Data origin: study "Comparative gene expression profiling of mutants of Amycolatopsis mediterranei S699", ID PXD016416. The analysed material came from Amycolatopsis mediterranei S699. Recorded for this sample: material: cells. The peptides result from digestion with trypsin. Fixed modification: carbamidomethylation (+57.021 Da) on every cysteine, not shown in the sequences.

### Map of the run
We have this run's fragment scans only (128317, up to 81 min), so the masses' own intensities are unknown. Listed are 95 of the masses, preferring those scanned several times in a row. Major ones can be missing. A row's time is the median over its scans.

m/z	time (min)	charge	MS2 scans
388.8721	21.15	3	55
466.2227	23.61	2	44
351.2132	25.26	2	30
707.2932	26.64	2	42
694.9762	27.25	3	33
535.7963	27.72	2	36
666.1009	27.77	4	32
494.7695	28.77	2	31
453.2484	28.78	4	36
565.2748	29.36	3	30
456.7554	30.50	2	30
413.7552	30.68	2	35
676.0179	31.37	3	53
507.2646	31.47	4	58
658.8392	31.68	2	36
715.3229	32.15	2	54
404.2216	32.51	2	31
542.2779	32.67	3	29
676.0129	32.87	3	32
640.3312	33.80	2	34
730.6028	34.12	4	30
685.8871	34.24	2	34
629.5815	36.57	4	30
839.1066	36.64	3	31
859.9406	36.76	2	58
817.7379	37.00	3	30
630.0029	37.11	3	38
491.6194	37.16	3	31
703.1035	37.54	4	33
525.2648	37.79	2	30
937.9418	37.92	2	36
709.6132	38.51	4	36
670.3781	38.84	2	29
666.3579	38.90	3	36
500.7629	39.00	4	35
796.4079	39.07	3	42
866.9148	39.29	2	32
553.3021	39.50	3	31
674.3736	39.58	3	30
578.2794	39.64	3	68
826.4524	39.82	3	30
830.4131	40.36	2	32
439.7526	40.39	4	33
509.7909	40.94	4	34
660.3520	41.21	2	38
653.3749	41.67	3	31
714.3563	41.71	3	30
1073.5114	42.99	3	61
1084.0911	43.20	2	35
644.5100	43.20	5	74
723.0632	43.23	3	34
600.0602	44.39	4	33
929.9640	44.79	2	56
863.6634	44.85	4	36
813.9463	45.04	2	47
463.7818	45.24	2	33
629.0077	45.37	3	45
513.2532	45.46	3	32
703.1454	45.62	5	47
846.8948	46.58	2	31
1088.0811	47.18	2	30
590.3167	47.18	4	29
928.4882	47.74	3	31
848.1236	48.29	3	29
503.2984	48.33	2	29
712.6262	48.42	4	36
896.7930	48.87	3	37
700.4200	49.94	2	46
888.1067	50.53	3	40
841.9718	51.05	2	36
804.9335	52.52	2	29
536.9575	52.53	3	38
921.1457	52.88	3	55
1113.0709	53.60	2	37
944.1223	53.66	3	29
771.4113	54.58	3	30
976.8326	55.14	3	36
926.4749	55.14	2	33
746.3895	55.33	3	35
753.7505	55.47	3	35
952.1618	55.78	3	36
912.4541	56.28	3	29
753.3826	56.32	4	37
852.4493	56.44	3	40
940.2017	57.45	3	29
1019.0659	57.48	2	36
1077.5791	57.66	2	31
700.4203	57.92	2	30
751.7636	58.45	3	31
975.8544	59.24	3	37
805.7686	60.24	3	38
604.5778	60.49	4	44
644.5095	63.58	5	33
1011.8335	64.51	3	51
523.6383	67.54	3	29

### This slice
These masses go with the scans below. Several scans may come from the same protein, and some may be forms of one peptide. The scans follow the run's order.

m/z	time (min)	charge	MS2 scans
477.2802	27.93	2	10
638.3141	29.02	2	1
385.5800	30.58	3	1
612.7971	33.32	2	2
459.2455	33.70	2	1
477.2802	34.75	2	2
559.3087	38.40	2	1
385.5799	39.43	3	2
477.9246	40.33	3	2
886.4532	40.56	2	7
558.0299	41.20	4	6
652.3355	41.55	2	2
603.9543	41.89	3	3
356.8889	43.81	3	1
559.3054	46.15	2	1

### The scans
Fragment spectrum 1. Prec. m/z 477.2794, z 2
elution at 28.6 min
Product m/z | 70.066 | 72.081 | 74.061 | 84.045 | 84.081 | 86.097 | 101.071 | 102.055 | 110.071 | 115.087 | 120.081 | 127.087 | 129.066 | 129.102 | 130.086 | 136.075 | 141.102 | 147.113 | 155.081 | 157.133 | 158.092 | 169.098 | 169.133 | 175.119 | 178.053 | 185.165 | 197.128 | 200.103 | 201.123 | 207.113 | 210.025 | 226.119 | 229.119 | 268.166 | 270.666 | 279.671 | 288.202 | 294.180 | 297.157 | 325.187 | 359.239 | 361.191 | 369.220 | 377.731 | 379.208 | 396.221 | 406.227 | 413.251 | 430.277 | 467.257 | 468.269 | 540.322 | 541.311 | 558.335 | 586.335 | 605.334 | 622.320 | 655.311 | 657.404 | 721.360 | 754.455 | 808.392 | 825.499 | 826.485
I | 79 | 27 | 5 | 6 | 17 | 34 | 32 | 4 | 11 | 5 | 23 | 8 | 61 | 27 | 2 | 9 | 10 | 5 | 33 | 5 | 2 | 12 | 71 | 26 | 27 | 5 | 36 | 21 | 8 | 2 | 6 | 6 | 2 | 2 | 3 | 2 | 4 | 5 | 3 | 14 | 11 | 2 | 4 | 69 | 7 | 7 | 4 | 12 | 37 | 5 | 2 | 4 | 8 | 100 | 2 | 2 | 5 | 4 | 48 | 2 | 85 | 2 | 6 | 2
Labelled peaks: {"558.335": "y5", "754.455": "y7", "70.066": "imm. P", "169.133": "internal PV-CO", "377.731": "y7 2+", "129.066": "b2", "657.404": "y6", "430.277": "y4", "197.128": "internal PV", "86.097": "imm. L/I", "101.071": "a2", "72.081": "imm. V", "175.119": "y1", "200.103": "b3", "325.187": "internal PVQ", "413.251": "y8 2+", "169.098": "internal AP", "359.239": "y3", "141.102": "internal AP-CO", "541.311": "y5-NH3", "396.221": "b5", "825.499": "y8", "84.045": "imm. Q-NH3", "467.257": "internal PVQAA", "369.220": "y7-NH3 2+", "288.202": "y2", "297.157": "b4", "468.269": "prec-H2O 2+", "268.166": "internal APV", "158.092": "y1-NH3", "279.671": "y5 2+"}
Candidates, best first:
  GAAPVQAAIR - 99%

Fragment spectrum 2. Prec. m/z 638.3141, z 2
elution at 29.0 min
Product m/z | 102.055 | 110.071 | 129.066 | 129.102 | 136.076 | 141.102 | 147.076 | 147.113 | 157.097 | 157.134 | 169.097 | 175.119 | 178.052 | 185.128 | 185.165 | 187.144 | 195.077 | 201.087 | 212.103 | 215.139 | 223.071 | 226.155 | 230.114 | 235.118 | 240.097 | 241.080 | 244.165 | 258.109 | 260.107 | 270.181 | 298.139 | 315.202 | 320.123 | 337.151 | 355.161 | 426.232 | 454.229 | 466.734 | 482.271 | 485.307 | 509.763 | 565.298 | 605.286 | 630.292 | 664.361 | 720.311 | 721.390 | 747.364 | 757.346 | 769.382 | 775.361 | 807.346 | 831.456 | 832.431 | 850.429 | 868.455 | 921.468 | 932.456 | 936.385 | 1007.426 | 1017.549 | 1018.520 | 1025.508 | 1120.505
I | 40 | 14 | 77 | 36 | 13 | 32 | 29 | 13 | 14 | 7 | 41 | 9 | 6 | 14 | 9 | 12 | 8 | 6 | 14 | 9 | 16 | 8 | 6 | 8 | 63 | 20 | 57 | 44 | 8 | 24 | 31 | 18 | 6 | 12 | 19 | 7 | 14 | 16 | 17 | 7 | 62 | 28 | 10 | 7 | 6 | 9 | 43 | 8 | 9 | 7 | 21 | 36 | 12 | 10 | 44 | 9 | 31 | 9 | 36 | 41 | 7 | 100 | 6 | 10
Labelled peaks: {"1018.520": "y10", "240.097": "b2-H2O", "509.763": "y10 2+", "244.165": "y2", "850.429": "y8", "258.109": "b2", "721.390": "y7", "169.097": "internal PA", "102.055": "a1", "129.102": "y1-H2O", "141.102": "internal PA-CO", "298.139": "internal PAE", "921.468": "y9", "565.298": "y5", "241.080": "b2-NH3", "355.161": "b3", "315.202": "y3", "454.229": "internal PAEGV", "157.097": "internal GV", "136.076": "imm. Y", "147.113": "y1", "337.151": "b3-H2O", "226.155": "y2-H2O", "201.087": "internal AE", "230.114": "a2", "664.361": "y6"}
Candidates, best first:
  EQPAEGVSYAPK - 99%

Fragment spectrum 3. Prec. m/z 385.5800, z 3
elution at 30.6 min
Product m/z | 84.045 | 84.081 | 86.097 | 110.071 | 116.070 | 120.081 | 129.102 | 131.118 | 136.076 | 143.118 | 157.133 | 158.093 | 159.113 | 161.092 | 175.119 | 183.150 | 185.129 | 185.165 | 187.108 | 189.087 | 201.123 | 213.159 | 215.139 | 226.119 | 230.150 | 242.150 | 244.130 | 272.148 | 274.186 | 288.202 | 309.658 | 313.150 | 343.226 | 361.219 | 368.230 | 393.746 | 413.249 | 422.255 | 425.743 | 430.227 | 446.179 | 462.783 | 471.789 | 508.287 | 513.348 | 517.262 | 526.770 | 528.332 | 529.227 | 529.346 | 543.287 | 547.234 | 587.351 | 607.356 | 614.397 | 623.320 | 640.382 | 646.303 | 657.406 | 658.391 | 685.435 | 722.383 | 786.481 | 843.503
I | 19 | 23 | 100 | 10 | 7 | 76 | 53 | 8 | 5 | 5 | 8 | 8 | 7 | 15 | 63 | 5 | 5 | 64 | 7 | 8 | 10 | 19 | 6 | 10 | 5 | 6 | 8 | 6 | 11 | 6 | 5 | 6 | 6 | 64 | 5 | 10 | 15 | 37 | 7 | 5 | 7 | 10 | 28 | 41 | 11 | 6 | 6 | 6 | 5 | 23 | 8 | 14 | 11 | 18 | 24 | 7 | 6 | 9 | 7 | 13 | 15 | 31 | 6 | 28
Labelled peaks: {"86.097": "imm. L/I", "185.165": "a2", "175.119": "y1", "422.255": "y8 2+", "843.503": "y8", "471.789": "y9 2+", "614.397": "y5", "84.081": "imm. K-NH3", "213.159": "b2", "413.249": "y8-H2O 2+", "685.435": "y6", "513.348": "y4", "393.746": "y7 2+", "462.783": "y9-H2O 2+", "158.093": "y1-NH3", "786.481": "y7", "288.202": "y2", "528.332": "y10 2+", "230.150": "internal TK", "368.230": "y3-NH3"}
Candidates, best first:
  VLVGTATKPLR - 99%
Likely co-fragmented peptide: TSDKDVFSVR (3+, m/z 385.20): b2 189.087, y2 274.186, y3 361.219, y4 508.287, b5 547.234, y5 607.356, b6 646.303, y6 722.383

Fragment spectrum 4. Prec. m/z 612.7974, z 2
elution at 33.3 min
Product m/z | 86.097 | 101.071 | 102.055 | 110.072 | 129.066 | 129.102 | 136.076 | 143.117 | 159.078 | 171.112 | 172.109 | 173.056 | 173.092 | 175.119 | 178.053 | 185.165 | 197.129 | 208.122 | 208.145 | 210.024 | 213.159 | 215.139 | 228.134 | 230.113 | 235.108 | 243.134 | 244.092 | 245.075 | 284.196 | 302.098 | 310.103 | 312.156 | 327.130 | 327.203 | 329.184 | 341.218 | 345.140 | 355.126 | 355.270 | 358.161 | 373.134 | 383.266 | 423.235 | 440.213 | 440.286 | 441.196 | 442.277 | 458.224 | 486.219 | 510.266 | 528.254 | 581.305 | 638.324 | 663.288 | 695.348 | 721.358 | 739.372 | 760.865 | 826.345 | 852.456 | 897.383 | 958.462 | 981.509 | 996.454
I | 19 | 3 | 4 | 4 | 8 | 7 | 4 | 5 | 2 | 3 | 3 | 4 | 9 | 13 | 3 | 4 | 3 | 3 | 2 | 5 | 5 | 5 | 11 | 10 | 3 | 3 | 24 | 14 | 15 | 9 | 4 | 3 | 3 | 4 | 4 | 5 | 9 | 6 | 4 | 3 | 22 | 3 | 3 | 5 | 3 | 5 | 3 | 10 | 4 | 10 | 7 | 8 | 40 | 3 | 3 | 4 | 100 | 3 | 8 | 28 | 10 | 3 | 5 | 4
Labelled peaks: {"739.372": "y7", "638.324": "y6", "852.456": "y8", "244.092": "b3", "373.134": "b4", "86.097": "imm. L/I", "245.075": "internal DE", "175.119": "y1", "510.266": "y4", "458.224": "a5", "230.113": "internal TGA", "345.140": "a4", "302.098": "internal GDE", "129.066": "b2", "581.305": "y5", "355.126": "b4-H2O", "215.139": "internal IT", "721.358": "y7-H2O", "486.219": "b5", "102.055": "imm. E", "173.056": "internal GD", "358.161": "internal DEI", "101.071": "a2", "197.129": "internal IT-H2O", "423.235": "y3", "243.134": "internal EI", "159.078": "internal TG"}
Candidates, best first:
  AGDEITGASTFR - 99%
Likely co-fragmented peptide: LNVAYNCVDR (2+, m/z 612.30): b2 228.134, b3 327.203, y5 663.288, y6 826.345, y7 897.383, y8 996.454

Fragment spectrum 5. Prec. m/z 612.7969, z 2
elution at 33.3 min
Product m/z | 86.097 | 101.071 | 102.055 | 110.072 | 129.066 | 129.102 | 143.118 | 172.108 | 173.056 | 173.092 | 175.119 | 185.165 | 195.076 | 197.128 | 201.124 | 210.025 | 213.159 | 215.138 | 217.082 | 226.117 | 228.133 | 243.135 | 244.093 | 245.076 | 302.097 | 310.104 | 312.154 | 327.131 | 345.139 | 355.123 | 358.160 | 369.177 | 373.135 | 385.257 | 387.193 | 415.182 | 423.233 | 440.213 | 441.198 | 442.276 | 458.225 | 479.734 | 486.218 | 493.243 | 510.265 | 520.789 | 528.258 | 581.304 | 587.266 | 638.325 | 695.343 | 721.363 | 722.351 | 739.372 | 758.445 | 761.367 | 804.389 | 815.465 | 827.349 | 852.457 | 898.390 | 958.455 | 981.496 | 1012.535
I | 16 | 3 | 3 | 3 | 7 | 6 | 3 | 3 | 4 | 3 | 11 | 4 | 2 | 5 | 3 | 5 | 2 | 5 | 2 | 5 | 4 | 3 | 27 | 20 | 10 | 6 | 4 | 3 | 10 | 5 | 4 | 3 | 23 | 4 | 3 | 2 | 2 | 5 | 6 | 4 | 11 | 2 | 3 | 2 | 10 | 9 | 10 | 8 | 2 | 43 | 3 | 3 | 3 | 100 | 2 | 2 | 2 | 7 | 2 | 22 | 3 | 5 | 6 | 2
Same precursor as scan 4 and at about the same time. The peaks in common include that scan's b5, y1, y3, y4, y5, y6, y7 and y8.
Labelled peaks: {"739.372": "y7", "638.325": "y6", "244.093": "b3", "373.135": "b4", "852.457": "y8", "245.076": "internal DE", "86.097": "imm. L/I", "175.119": "y1", "458.225": "a5", "345.139": "a4", "510.265": "y4", "302.097": "internal GDE", "581.304": "y5", "129.066": "b2", "981.496": "y9", "215.138": "internal IT", "355.123": "b4-H2O", "197.128": "internal IT-H2O", "358.160": "internal DEI", "173.056": "internal GD", "486.218": "b5", "721.363": "y7-H2O", "722.351": "y7-NH3", "101.071": "a2", "102.055": "imm. E", "243.135": "internal EI", "423.233": "y3", "415.182": "internal GDEI", "493.243": "y4-NH3", "587.266": "b6", "217.082": "internal DE-CO"}
Candidates, best first:
  AGDEITGASTFR - 99%

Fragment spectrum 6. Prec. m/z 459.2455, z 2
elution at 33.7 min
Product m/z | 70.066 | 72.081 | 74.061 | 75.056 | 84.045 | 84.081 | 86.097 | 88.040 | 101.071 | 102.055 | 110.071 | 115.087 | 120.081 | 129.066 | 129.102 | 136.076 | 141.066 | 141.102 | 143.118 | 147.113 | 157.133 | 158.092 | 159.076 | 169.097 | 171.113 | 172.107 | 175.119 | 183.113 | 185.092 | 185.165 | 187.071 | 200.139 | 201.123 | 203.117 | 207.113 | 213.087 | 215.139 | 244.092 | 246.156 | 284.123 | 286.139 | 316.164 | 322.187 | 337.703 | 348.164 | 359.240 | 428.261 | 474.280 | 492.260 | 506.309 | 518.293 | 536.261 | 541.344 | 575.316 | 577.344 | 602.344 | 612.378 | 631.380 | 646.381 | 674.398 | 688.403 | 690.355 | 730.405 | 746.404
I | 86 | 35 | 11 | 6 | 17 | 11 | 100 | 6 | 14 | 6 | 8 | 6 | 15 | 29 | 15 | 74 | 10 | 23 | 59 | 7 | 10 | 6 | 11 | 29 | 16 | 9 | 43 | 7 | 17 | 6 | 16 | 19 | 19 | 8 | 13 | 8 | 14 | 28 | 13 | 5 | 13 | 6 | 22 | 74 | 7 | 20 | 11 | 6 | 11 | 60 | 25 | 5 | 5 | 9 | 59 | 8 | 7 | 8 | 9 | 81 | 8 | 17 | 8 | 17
Labelled peaks: {"86.097": "imm. L/I", "70.066": "imm. P", "674.398": "y6", "337.703": "y6 2+", "506.309": "y4", "577.344": "y5", "175.119": "y1", "169.097": "internal PA", "129.066": "b2", "244.092": "b3", "141.102": "internal PA-CO", "359.240": "y3", "185.092": "internal DP-CO", "120.081": "imm. F", "101.071": "a2", "246.156": "y2", "213.087": "internal DP", "158.092": "y1-NH3", "88.040": "imm. D", "316.164": "internal PAF", "284.123": "internal DPA"}
Candidates, best first:
  AGDPAFLAR - 99%

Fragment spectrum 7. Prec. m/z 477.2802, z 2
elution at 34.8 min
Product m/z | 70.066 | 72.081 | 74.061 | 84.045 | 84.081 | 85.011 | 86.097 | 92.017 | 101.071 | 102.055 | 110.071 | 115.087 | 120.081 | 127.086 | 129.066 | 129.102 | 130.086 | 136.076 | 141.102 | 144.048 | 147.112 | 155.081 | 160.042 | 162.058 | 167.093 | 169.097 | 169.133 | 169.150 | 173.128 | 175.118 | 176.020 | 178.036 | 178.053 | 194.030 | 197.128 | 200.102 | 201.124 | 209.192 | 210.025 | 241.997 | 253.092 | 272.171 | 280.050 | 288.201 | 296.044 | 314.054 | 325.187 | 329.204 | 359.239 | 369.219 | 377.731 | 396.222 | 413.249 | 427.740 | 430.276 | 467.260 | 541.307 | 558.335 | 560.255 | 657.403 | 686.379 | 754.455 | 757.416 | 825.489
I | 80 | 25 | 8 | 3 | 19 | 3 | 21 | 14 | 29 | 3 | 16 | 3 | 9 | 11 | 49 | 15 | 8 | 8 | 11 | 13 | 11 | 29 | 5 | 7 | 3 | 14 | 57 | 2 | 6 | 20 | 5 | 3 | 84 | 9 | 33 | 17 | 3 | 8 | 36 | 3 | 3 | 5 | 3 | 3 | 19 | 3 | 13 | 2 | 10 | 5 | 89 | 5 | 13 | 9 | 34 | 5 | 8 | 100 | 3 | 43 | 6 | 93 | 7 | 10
Same precursor as scan 1, but 6 min later. The peaks in common include scan 1's y3, y4, y5, y6, y7, y7 2+, y8 and y8 2+.
Labelled peaks: {"558.335": "y5", "754.455": "y7", "377.731": "y7 2+", "70.066": "imm. P", "169.133": "internal PV-CO", "129.066": "b2", "657.403": "y6", "430.276": "y4", "197.128": "internal PV", "101.071": "a2", "72.081": "imm. V", "86.097": "imm. L/I", "175.118": "y1", "200.102": "b3", "169.097": "internal AP", "413.249": "y8 2+", "325.187": "internal PVQ", "141.102": "internal AP-CO", "825.489": "y8", "359.239": "y3", "541.307": "y5-NH3", "467.260": "internal PVQAA", "396.222": "b5", "369.219": "y7-NH3 2+", "84.045": "imm. Q-NH3", "288.201": "y2", "329.204": "y6 2+"}
Candidates, best first:
  GAAPVQAAIR - 99%

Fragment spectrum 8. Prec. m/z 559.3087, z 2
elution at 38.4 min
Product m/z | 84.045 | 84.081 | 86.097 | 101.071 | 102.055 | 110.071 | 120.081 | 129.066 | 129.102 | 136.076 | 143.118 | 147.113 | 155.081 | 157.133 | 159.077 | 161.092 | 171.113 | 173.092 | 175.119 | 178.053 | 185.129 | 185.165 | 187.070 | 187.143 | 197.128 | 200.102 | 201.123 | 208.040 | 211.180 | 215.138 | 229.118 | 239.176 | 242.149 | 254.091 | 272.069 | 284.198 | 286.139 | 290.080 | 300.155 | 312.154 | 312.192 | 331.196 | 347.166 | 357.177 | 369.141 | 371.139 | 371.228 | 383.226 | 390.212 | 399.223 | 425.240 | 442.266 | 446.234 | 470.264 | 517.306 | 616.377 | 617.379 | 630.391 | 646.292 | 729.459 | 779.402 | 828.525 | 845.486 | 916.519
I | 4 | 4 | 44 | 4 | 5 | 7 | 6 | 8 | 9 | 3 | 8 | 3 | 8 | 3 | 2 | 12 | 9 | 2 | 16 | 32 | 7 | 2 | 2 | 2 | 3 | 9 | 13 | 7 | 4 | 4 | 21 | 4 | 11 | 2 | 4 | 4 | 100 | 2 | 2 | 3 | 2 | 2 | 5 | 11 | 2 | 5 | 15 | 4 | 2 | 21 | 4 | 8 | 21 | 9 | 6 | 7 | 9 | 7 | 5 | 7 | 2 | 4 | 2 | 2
Labelled peaks: {"86.097": "imm. L/I", "175.119": "y1", "630.391": "y6", "729.459": "y7", "517.306": "y5", "102.055": "a1", "371.139": "b3-H2O", "272.069": "b2-H2O", "84.045": "imm. E-H2O", "828.525": "y8", "290.080": "b2"}
Candidates, best first:
  ECVVIGAITR - 90%

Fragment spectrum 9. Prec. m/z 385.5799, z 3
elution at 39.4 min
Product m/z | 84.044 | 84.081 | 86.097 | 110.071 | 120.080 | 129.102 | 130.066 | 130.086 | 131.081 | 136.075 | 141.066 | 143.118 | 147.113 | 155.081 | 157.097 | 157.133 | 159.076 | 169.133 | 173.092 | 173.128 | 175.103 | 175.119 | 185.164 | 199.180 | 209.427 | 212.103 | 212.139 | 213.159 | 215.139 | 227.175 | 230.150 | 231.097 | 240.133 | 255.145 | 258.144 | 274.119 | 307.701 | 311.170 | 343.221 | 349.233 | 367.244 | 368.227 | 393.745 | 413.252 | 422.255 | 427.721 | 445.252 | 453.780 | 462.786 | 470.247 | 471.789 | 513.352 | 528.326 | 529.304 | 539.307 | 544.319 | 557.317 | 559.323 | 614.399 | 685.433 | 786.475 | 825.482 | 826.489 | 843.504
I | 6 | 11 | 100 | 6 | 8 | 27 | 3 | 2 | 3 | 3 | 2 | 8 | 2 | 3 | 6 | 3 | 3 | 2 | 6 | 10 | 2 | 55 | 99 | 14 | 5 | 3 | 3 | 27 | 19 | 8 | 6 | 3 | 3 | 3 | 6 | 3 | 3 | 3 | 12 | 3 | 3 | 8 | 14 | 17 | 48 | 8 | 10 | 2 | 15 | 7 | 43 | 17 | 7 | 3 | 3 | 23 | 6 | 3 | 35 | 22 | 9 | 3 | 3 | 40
The same precursor as scan 3, but 9 min later. Recurring here: scan 3's y5, y6, y7, y7 2+, y8, y8 2+, y9 2+ and y10 2+.
Labelled peaks: {"86.097": "imm. L/I", "185.164": "a2", "175.119": "y1", "422.255": "y8 2+", "471.789": "y9 2+", "843.504": "y8", "614.399": "y5", "129.102": "internal VG-CO", "213.159": "b2", "685.433": "y6", "413.252": "y8-H2O 2+", "513.352": "y4", "462.786": "y9-H2O 2+", "393.745": "y7 2+", "343.221": "y6 2+", "84.081": "imm. K-NH3", "786.475": "y7", "368.227": "y3-NH3", "528.326": "y10 2+", "258.144": "internal VGT", "157.097": "internal VG", "173.092": "internal TA", "230.150": "internal TK", "159.076": "internal GT", "367.244": "y3-H2O", "240.133": "internal VGT-H2O", "212.139": "internal TK-H2O", "131.081": "internal GT-CO", "155.081": "internal TA-H2O", "307.701": "y5 2+", "141.066": "internal GT-H2O"}
Candidates, best first:
  VLVGTATKPLR - 99%

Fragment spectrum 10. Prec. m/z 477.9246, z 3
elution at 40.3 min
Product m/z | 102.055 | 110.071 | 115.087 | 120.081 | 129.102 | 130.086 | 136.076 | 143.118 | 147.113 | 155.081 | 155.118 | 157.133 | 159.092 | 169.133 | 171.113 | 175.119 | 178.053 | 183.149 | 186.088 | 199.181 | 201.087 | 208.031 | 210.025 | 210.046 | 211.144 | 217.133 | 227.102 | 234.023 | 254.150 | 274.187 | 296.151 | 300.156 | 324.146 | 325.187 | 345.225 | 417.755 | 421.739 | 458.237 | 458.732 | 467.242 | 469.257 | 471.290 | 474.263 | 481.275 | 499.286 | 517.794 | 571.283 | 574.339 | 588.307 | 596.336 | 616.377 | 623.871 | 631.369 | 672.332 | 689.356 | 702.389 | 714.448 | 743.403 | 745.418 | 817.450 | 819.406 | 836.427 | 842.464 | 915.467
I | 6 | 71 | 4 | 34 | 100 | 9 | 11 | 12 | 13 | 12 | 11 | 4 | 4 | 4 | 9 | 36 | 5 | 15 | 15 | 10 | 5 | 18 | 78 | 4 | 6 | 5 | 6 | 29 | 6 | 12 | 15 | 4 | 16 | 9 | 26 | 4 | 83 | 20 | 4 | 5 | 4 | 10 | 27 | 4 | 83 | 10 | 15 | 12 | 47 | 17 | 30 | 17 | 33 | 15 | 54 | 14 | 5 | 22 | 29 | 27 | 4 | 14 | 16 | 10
Labelled peaks: {"499.286": "b5", "689.356": "y6", "588.307": "y5", "175.119": "y1", "120.081": "imm. F", "474.263": "y4", "345.225": "y3", "743.403": "b7", "458.237": "y8-H2O 2+", "596.336": "b6", "672.332": "y6-NH3", "571.283": "y5-NH3", "836.427": "y7", "274.187": "y2", "915.467": "y8-H2O", "471.290": "a5", "102.055": "imm. E", "211.144": "b2-NH3", "467.242": "y8 2+", "300.156": "internal VAE", "819.406": "y7-NH3", "458.732": "y8-NH3 2+", "481.275": "b5-H2O"}
Candidates, best first:
  KVAEAPFTNEAVR - 99%

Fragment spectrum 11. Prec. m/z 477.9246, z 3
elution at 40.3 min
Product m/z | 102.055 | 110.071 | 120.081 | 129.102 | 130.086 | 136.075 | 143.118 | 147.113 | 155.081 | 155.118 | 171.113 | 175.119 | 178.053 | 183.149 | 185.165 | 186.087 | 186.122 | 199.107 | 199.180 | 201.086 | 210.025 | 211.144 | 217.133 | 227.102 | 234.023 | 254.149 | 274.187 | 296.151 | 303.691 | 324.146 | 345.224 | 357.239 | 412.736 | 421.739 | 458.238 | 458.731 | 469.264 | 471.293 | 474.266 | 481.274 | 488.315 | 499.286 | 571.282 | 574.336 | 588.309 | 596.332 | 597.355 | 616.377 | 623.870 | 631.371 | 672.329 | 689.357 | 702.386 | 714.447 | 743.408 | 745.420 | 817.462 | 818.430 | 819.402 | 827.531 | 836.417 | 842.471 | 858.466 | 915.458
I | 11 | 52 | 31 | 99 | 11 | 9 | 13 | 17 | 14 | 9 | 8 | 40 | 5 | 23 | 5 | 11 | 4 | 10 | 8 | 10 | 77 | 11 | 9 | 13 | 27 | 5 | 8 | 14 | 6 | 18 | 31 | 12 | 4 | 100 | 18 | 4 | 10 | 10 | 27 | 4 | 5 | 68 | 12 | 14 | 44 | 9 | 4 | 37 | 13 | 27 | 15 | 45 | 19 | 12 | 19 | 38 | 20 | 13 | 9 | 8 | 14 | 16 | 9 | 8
The same precursor as scan 10 and at about the same time. Shared peaks include scan 10's b7, y1, y2, y3, y4, y5, y6 and y7.
Labelled peaks: {"499.286": "b5", "689.357": "y6", "588.309": "y5", "175.119": "y1", "120.081": "imm. F", "345.224": "y3", "474.266": "y4", "743.408": "b7", "458.238": "y8-H2O 2+", "672.329": "y6-NH3", "836.417": "y7", "571.282": "y5-NH3", "211.144": "b2-NH3", "102.055": "imm. E", "471.293": "a5", "819.402": "y7-NH3", "274.187": "y2", "915.458": "y8-H2O", "481.274": "b5-H2O", "458.731": "y8-NH3 2+"}
Candidates, best first:
  KVAEAPFTNEAVR - 99%

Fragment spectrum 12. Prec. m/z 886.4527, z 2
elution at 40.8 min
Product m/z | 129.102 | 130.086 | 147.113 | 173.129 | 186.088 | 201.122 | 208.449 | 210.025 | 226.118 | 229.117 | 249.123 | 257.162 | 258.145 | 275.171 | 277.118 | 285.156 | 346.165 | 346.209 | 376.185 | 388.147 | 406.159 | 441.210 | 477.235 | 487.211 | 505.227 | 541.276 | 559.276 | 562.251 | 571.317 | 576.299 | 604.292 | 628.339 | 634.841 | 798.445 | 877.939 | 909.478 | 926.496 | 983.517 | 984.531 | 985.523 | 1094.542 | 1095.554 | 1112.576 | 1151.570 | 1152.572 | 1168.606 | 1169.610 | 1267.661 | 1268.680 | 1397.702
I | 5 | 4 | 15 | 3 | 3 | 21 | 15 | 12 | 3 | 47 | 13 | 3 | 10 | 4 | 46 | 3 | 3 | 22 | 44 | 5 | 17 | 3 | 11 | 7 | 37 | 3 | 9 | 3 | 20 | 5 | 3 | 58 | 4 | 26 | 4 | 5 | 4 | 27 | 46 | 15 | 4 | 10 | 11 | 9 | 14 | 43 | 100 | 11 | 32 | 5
Labelled peaks: no assignments
Candidates, best first: no reliable match

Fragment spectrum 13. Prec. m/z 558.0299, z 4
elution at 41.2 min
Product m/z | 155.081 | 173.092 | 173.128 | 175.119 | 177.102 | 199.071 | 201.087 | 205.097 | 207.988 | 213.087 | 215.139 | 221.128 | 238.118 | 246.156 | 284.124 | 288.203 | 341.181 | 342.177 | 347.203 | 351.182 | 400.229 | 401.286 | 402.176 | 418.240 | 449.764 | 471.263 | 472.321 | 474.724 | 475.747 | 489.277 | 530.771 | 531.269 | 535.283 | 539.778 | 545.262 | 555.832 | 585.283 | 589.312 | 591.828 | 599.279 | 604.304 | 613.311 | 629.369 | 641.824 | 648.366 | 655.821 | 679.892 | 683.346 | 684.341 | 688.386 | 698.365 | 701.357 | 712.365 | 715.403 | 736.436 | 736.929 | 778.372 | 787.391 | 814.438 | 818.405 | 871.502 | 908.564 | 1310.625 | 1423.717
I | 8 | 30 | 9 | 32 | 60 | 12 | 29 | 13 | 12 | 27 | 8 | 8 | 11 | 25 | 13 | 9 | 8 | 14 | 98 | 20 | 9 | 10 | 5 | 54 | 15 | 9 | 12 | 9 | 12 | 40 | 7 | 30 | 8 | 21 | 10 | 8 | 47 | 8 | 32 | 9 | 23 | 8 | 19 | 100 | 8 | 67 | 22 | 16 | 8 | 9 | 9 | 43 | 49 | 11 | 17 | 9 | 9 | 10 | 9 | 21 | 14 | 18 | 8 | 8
Labelled peaks: no assignments
Candidates, best first: no reliable match

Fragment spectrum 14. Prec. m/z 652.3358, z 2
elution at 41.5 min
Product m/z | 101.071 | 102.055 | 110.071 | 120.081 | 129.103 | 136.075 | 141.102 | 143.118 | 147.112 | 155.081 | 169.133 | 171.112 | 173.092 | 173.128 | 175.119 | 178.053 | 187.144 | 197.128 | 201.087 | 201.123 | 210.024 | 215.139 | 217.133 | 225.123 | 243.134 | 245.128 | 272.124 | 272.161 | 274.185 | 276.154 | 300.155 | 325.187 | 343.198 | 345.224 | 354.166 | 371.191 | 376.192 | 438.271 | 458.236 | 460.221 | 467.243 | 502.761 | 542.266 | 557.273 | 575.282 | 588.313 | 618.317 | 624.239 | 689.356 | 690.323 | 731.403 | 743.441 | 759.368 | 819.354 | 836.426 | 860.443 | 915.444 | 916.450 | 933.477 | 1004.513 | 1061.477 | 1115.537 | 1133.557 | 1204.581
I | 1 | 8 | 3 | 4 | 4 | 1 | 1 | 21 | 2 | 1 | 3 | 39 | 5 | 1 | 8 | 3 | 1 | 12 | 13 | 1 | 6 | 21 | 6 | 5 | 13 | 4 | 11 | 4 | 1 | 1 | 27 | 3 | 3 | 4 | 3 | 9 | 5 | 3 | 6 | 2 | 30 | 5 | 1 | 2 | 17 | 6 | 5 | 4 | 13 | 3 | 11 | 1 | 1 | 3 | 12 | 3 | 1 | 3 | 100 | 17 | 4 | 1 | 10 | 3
Against scan 10, the neutral mass is about 128.09 Da lighter. Shared peaks include that scan's y1, y2, y3, y5, y6, y7 and y8 2+. Moved by the same mass: scan 10's b5 to 371.191 (b4 here).
Labelled peaks: {"933.477": "y8", "171.112": "b2", "467.243": "y8 2+", "300.155": "b3", "143.118": "a2", "1004.513": "y9", "689.356": "y6", "201.087": "internal AE", "836.426": "y7", "272.124": "internal AEA", "1133.557": "y10", "371.191": "b4", "175.119": "y1", "102.055": "imm. E", "588.313": "y5", "458.236": "y8-H2O 2+", "217.133": "internal PF-CO", "173.092": "internal AE-CO", "502.761": "y9 2+", "245.128": "internal PF", "345.224": "y3", "120.081": "imm. F", "272.161": "a3", "916.450": "y8-NH3", "1204.581": "y11", "343.198": "a4", "460.221": "internal PFTN", "274.185": "y2", "1115.537": "y10-H2O"}
Candidates, best first:
  VAEAPFTNEAVR - 99%

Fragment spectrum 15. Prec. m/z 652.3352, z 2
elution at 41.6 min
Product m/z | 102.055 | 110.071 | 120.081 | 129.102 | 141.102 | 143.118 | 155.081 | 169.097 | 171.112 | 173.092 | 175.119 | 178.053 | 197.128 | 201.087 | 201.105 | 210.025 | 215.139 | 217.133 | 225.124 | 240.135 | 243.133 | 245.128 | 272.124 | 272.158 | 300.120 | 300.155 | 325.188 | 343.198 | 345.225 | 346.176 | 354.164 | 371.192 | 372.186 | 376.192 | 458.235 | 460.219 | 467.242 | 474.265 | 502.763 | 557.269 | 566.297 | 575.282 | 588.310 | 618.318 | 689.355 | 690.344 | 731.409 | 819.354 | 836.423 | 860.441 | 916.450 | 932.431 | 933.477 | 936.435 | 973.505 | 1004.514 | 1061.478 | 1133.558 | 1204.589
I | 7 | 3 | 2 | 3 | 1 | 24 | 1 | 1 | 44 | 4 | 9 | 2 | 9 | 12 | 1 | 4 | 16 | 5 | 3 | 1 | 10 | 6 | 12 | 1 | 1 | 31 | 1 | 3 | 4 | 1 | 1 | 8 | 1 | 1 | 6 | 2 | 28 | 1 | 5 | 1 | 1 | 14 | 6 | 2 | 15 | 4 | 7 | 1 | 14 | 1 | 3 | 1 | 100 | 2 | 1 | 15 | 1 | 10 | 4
Same precursor as scan 14 and at about the same time. Shared peaks include that scan's y6, y7, y8, y8 2+, y9, y9 2+, y10 and y11.
Labelled peaks: {"933.477": "y8", "171.112": "b2", "300.155": "b3", "467.242": "y8 2+", "143.118": "a2", "689.355": "y6", "1004.514": "y9", "836.423": "y7", "272.124": "internal AEA", "201.087": "internal AE", "1133.558": "y10", "175.119": "y1", "371.192": "b4", "102.055": "imm. E", "588.310": "y5", "458.235": "y8-H2O 2+", "245.128": "internal PF", "502.763": "y9 2+", "217.133": "internal PF-CO", "173.092": "internal AE-CO", "345.225": "y3", "1204.589": "y11", "343.198": "a4", "916.450": "y8-NH3", "460.219": "internal PFTN", "120.081": "imm. F", "141.102": "internal AP-CO", "272.158": "a3", "474.265": "y4", "346.176": "internal PFT", "169.097": "internal AP"}
Candidates, best first:
  VAEAPFTNEAVR - 99%

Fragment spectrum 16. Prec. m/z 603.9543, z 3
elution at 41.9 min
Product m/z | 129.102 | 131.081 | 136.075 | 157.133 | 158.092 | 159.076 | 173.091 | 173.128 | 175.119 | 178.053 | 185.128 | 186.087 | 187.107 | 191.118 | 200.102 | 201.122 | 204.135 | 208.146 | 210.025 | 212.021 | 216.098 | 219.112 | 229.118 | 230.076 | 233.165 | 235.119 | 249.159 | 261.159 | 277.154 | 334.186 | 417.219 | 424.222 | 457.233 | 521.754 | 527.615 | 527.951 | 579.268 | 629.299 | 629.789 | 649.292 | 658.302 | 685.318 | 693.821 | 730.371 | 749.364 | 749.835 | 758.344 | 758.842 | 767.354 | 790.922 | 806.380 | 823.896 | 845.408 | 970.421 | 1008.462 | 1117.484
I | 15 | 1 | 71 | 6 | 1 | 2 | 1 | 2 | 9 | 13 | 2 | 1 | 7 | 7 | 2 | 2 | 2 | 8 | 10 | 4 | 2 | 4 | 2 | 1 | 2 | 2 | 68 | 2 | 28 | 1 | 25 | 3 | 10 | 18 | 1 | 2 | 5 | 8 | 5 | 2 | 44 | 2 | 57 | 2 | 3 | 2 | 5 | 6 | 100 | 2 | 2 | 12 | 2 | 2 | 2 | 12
Labelled peaks: {"767.354": "y14 2+", "136.075": "imm. Y", "249.159": "a2", "693.821": "y13 2+", "658.302": "y12 2+", "277.154": "b2", "417.219": "y4", "521.754": "y9 2+", "823.896": "y15 2+", "457.233": "y8 2+", "175.119": "y1", "629.299": "y6", "191.118": "internal FA-CO", "758.842": "y14-NH3 2+", "758.344": "y14-H2O 2+", "579.268": "y10 2+", "629.789": "y11 2+", "219.112": "internal FA", "424.222": "b3", "159.076": "internal GT", "233.165": "internal LF-CO", "649.292": "y12-H2O 2+", "261.159": "internal LF", "158.092": "y1-NH3", "131.081": "internal GT-CO", "186.087": "internal GQ"}
Candidates, best first:
  YLFAGTDEQRPDGQGR - 99%

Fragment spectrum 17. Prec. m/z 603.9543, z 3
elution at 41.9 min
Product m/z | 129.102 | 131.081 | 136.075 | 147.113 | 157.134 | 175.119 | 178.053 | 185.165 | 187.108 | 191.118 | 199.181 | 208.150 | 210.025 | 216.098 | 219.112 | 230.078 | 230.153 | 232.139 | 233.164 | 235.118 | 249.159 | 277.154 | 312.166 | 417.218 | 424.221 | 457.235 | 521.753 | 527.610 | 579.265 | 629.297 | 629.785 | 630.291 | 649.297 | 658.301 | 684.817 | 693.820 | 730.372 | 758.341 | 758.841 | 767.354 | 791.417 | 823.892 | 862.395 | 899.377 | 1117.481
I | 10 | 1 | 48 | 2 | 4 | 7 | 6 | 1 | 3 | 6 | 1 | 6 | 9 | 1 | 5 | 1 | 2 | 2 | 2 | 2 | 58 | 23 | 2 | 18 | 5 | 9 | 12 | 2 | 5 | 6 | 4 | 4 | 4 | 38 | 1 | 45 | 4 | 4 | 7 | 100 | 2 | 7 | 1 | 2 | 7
The same precursor as scan 16 and at about the same time. Shared peaks include scan 16's y8 2+, y9 2+, y10 2+, y11 2+, y12 2+, y13 2+, y14 2+ and y15 2+.
Labelled peaks: {"767.354": "y14 2+", "249.159": "a2", "136.075": "imm. Y", "693.820": "y13 2+", "658.301": "y12 2+", "277.154": "b2", "417.218": "y4", "521.753": "y9 2+", "457.235": "y8 2+", "175.119": "y1", "823.892": "y15 2+", "758.841": "y14-NH3 2+", "191.118": "internal FA-CO", "629.297": "y6", "424.221": "b3", "579.265": "y10 2+", "219.112": "internal FA", "758.341": "y14-H2O 2+", "630.291": "y11 2+ iso1", "629.785": "y11 2+", "649.297": "y12-H2O 2+", "232.139": "y2", "684.817": "y13-H2O 2+"}
Candidates, best first:
  YLFAGTDEQRPDGQGR - 99%

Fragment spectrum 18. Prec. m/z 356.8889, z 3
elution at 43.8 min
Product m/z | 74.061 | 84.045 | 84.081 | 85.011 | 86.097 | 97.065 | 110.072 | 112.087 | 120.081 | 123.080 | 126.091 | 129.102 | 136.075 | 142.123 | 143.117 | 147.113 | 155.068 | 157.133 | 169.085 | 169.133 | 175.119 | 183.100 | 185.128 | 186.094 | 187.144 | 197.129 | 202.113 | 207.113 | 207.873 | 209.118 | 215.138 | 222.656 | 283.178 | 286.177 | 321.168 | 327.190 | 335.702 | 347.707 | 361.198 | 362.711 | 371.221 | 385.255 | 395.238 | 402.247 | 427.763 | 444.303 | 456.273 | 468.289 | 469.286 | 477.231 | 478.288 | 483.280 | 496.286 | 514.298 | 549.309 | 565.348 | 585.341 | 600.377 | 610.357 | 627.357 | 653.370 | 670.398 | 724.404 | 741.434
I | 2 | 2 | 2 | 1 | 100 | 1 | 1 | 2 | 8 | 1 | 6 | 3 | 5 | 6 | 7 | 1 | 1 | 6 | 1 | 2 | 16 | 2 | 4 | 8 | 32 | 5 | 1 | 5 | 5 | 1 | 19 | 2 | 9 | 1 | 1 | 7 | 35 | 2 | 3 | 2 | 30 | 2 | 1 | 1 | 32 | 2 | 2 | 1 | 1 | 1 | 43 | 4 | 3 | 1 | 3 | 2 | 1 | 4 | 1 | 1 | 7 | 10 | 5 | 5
Labelled peaks: {"86.097": "imm. L/I", "478.288": "y8 2+", "335.702": "y5 2+", "187.144": "a2", "427.763": "y7 2+", "371.221": "y6 2+", "215.138": "b2", "175.119": "y1", "670.398": "y5", "327.190": "y5-NH3 2+", "653.370": "y5-NH3", "157.133": "internal IA-CO", "724.404": "y6-NH3", "197.129": "b2-H2O", "741.434": "y6", "185.128": "internal IA", "496.286": "internal PELR", "222.656": "y3 2+", "444.303": "y3", "74.061": "imm. T", "84.045": "imm. E-H2O", "362.711": "y6-NH3 2+", "112.087": "imm. R-NH3", "469.286": "y8-H2O 2+", "286.177": "internal TIA"}
Candidates, best first:
  ITIAPELRR - 99%

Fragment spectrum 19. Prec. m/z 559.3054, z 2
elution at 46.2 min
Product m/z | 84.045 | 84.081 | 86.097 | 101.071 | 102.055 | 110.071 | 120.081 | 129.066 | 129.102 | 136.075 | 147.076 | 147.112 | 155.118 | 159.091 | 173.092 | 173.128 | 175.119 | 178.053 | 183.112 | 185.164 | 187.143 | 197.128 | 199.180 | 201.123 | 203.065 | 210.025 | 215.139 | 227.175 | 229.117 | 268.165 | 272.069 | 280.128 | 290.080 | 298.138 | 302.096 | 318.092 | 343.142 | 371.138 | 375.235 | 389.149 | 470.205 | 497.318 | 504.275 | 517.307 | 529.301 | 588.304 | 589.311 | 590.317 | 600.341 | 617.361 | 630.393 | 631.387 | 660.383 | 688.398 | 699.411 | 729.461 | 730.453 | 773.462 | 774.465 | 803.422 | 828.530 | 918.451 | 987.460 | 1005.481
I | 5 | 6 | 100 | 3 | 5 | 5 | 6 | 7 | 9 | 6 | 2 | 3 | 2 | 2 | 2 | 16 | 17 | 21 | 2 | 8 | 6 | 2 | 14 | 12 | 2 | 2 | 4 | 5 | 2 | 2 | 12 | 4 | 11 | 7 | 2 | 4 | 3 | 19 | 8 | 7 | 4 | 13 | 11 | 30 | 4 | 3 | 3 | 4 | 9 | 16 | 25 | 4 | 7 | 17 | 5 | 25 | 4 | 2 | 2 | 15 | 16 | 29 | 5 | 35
The same precursor as scan 8, but 8 min later. The peaks in common include that scan's b2, y1, y5, y6, y7 and y8.
Labelled peaks: {"86.097": "imm. L/I", "517.307": "y5", "729.461": "y7", "630.393": "y6", "371.138": "b3-H2O", "175.119": "y1", "828.530": "y8", "272.069": "b2-H2O", "290.080": "b2", "389.149": "b3", "129.066": "internal GA", "187.143": "internal IT-CO", "102.055": "a1", "84.045": "imm. E-H2O", "215.139": "internal IT", "470.205": "b4-H2O", "101.071": "internal GA-CO", "197.128": "internal IT-H2O"}
Candidates, best first:
  ECVVIGAITR - 99%

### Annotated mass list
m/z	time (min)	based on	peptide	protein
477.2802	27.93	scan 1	GAAPVQAAIR	fmt
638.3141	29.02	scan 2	EQPAEGVSYAPK	fmt
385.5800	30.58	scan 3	VLVGTATKPLR	fmt
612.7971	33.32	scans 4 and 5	AGDEITGASTFR	fmt
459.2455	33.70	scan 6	AGDPAFLAR	fmt
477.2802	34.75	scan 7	GAAPVQAAIR	fmt
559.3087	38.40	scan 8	ECVVIGAITR	mraZ
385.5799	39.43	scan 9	VLVGTATKPLR	fmt
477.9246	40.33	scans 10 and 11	KVAEAPFTNEAVR	mraZ
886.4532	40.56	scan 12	no label	-
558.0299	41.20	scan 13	no label	-
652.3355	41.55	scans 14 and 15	VAEAPFTNEAVR	mraZ
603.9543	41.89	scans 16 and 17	YLFAGTDEQRPDGQGR	mraZ
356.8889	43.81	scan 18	ITIAPELRR	mraZ
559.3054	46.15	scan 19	ECVVIGAITR	mraZ

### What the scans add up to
- Scans 1, 2, 3, 4, 5, 6, 7 and 9: 5 peptides of Methionyl-tRNA formyltransferase (fmt, A0A9R0NVB5). These scans cover residues 66-74, 117-138, 193-204 and 268-278 of its 308 residues.
- Scans 8, 10, 11, 14, 15, 16, 17, 18 and 19: 5 peptides of Transcriptional regulator MraZ (mraZ, A0A9R0P213). These scans cover residues 54-66, 71-95 and 102-111 of its 143 residues.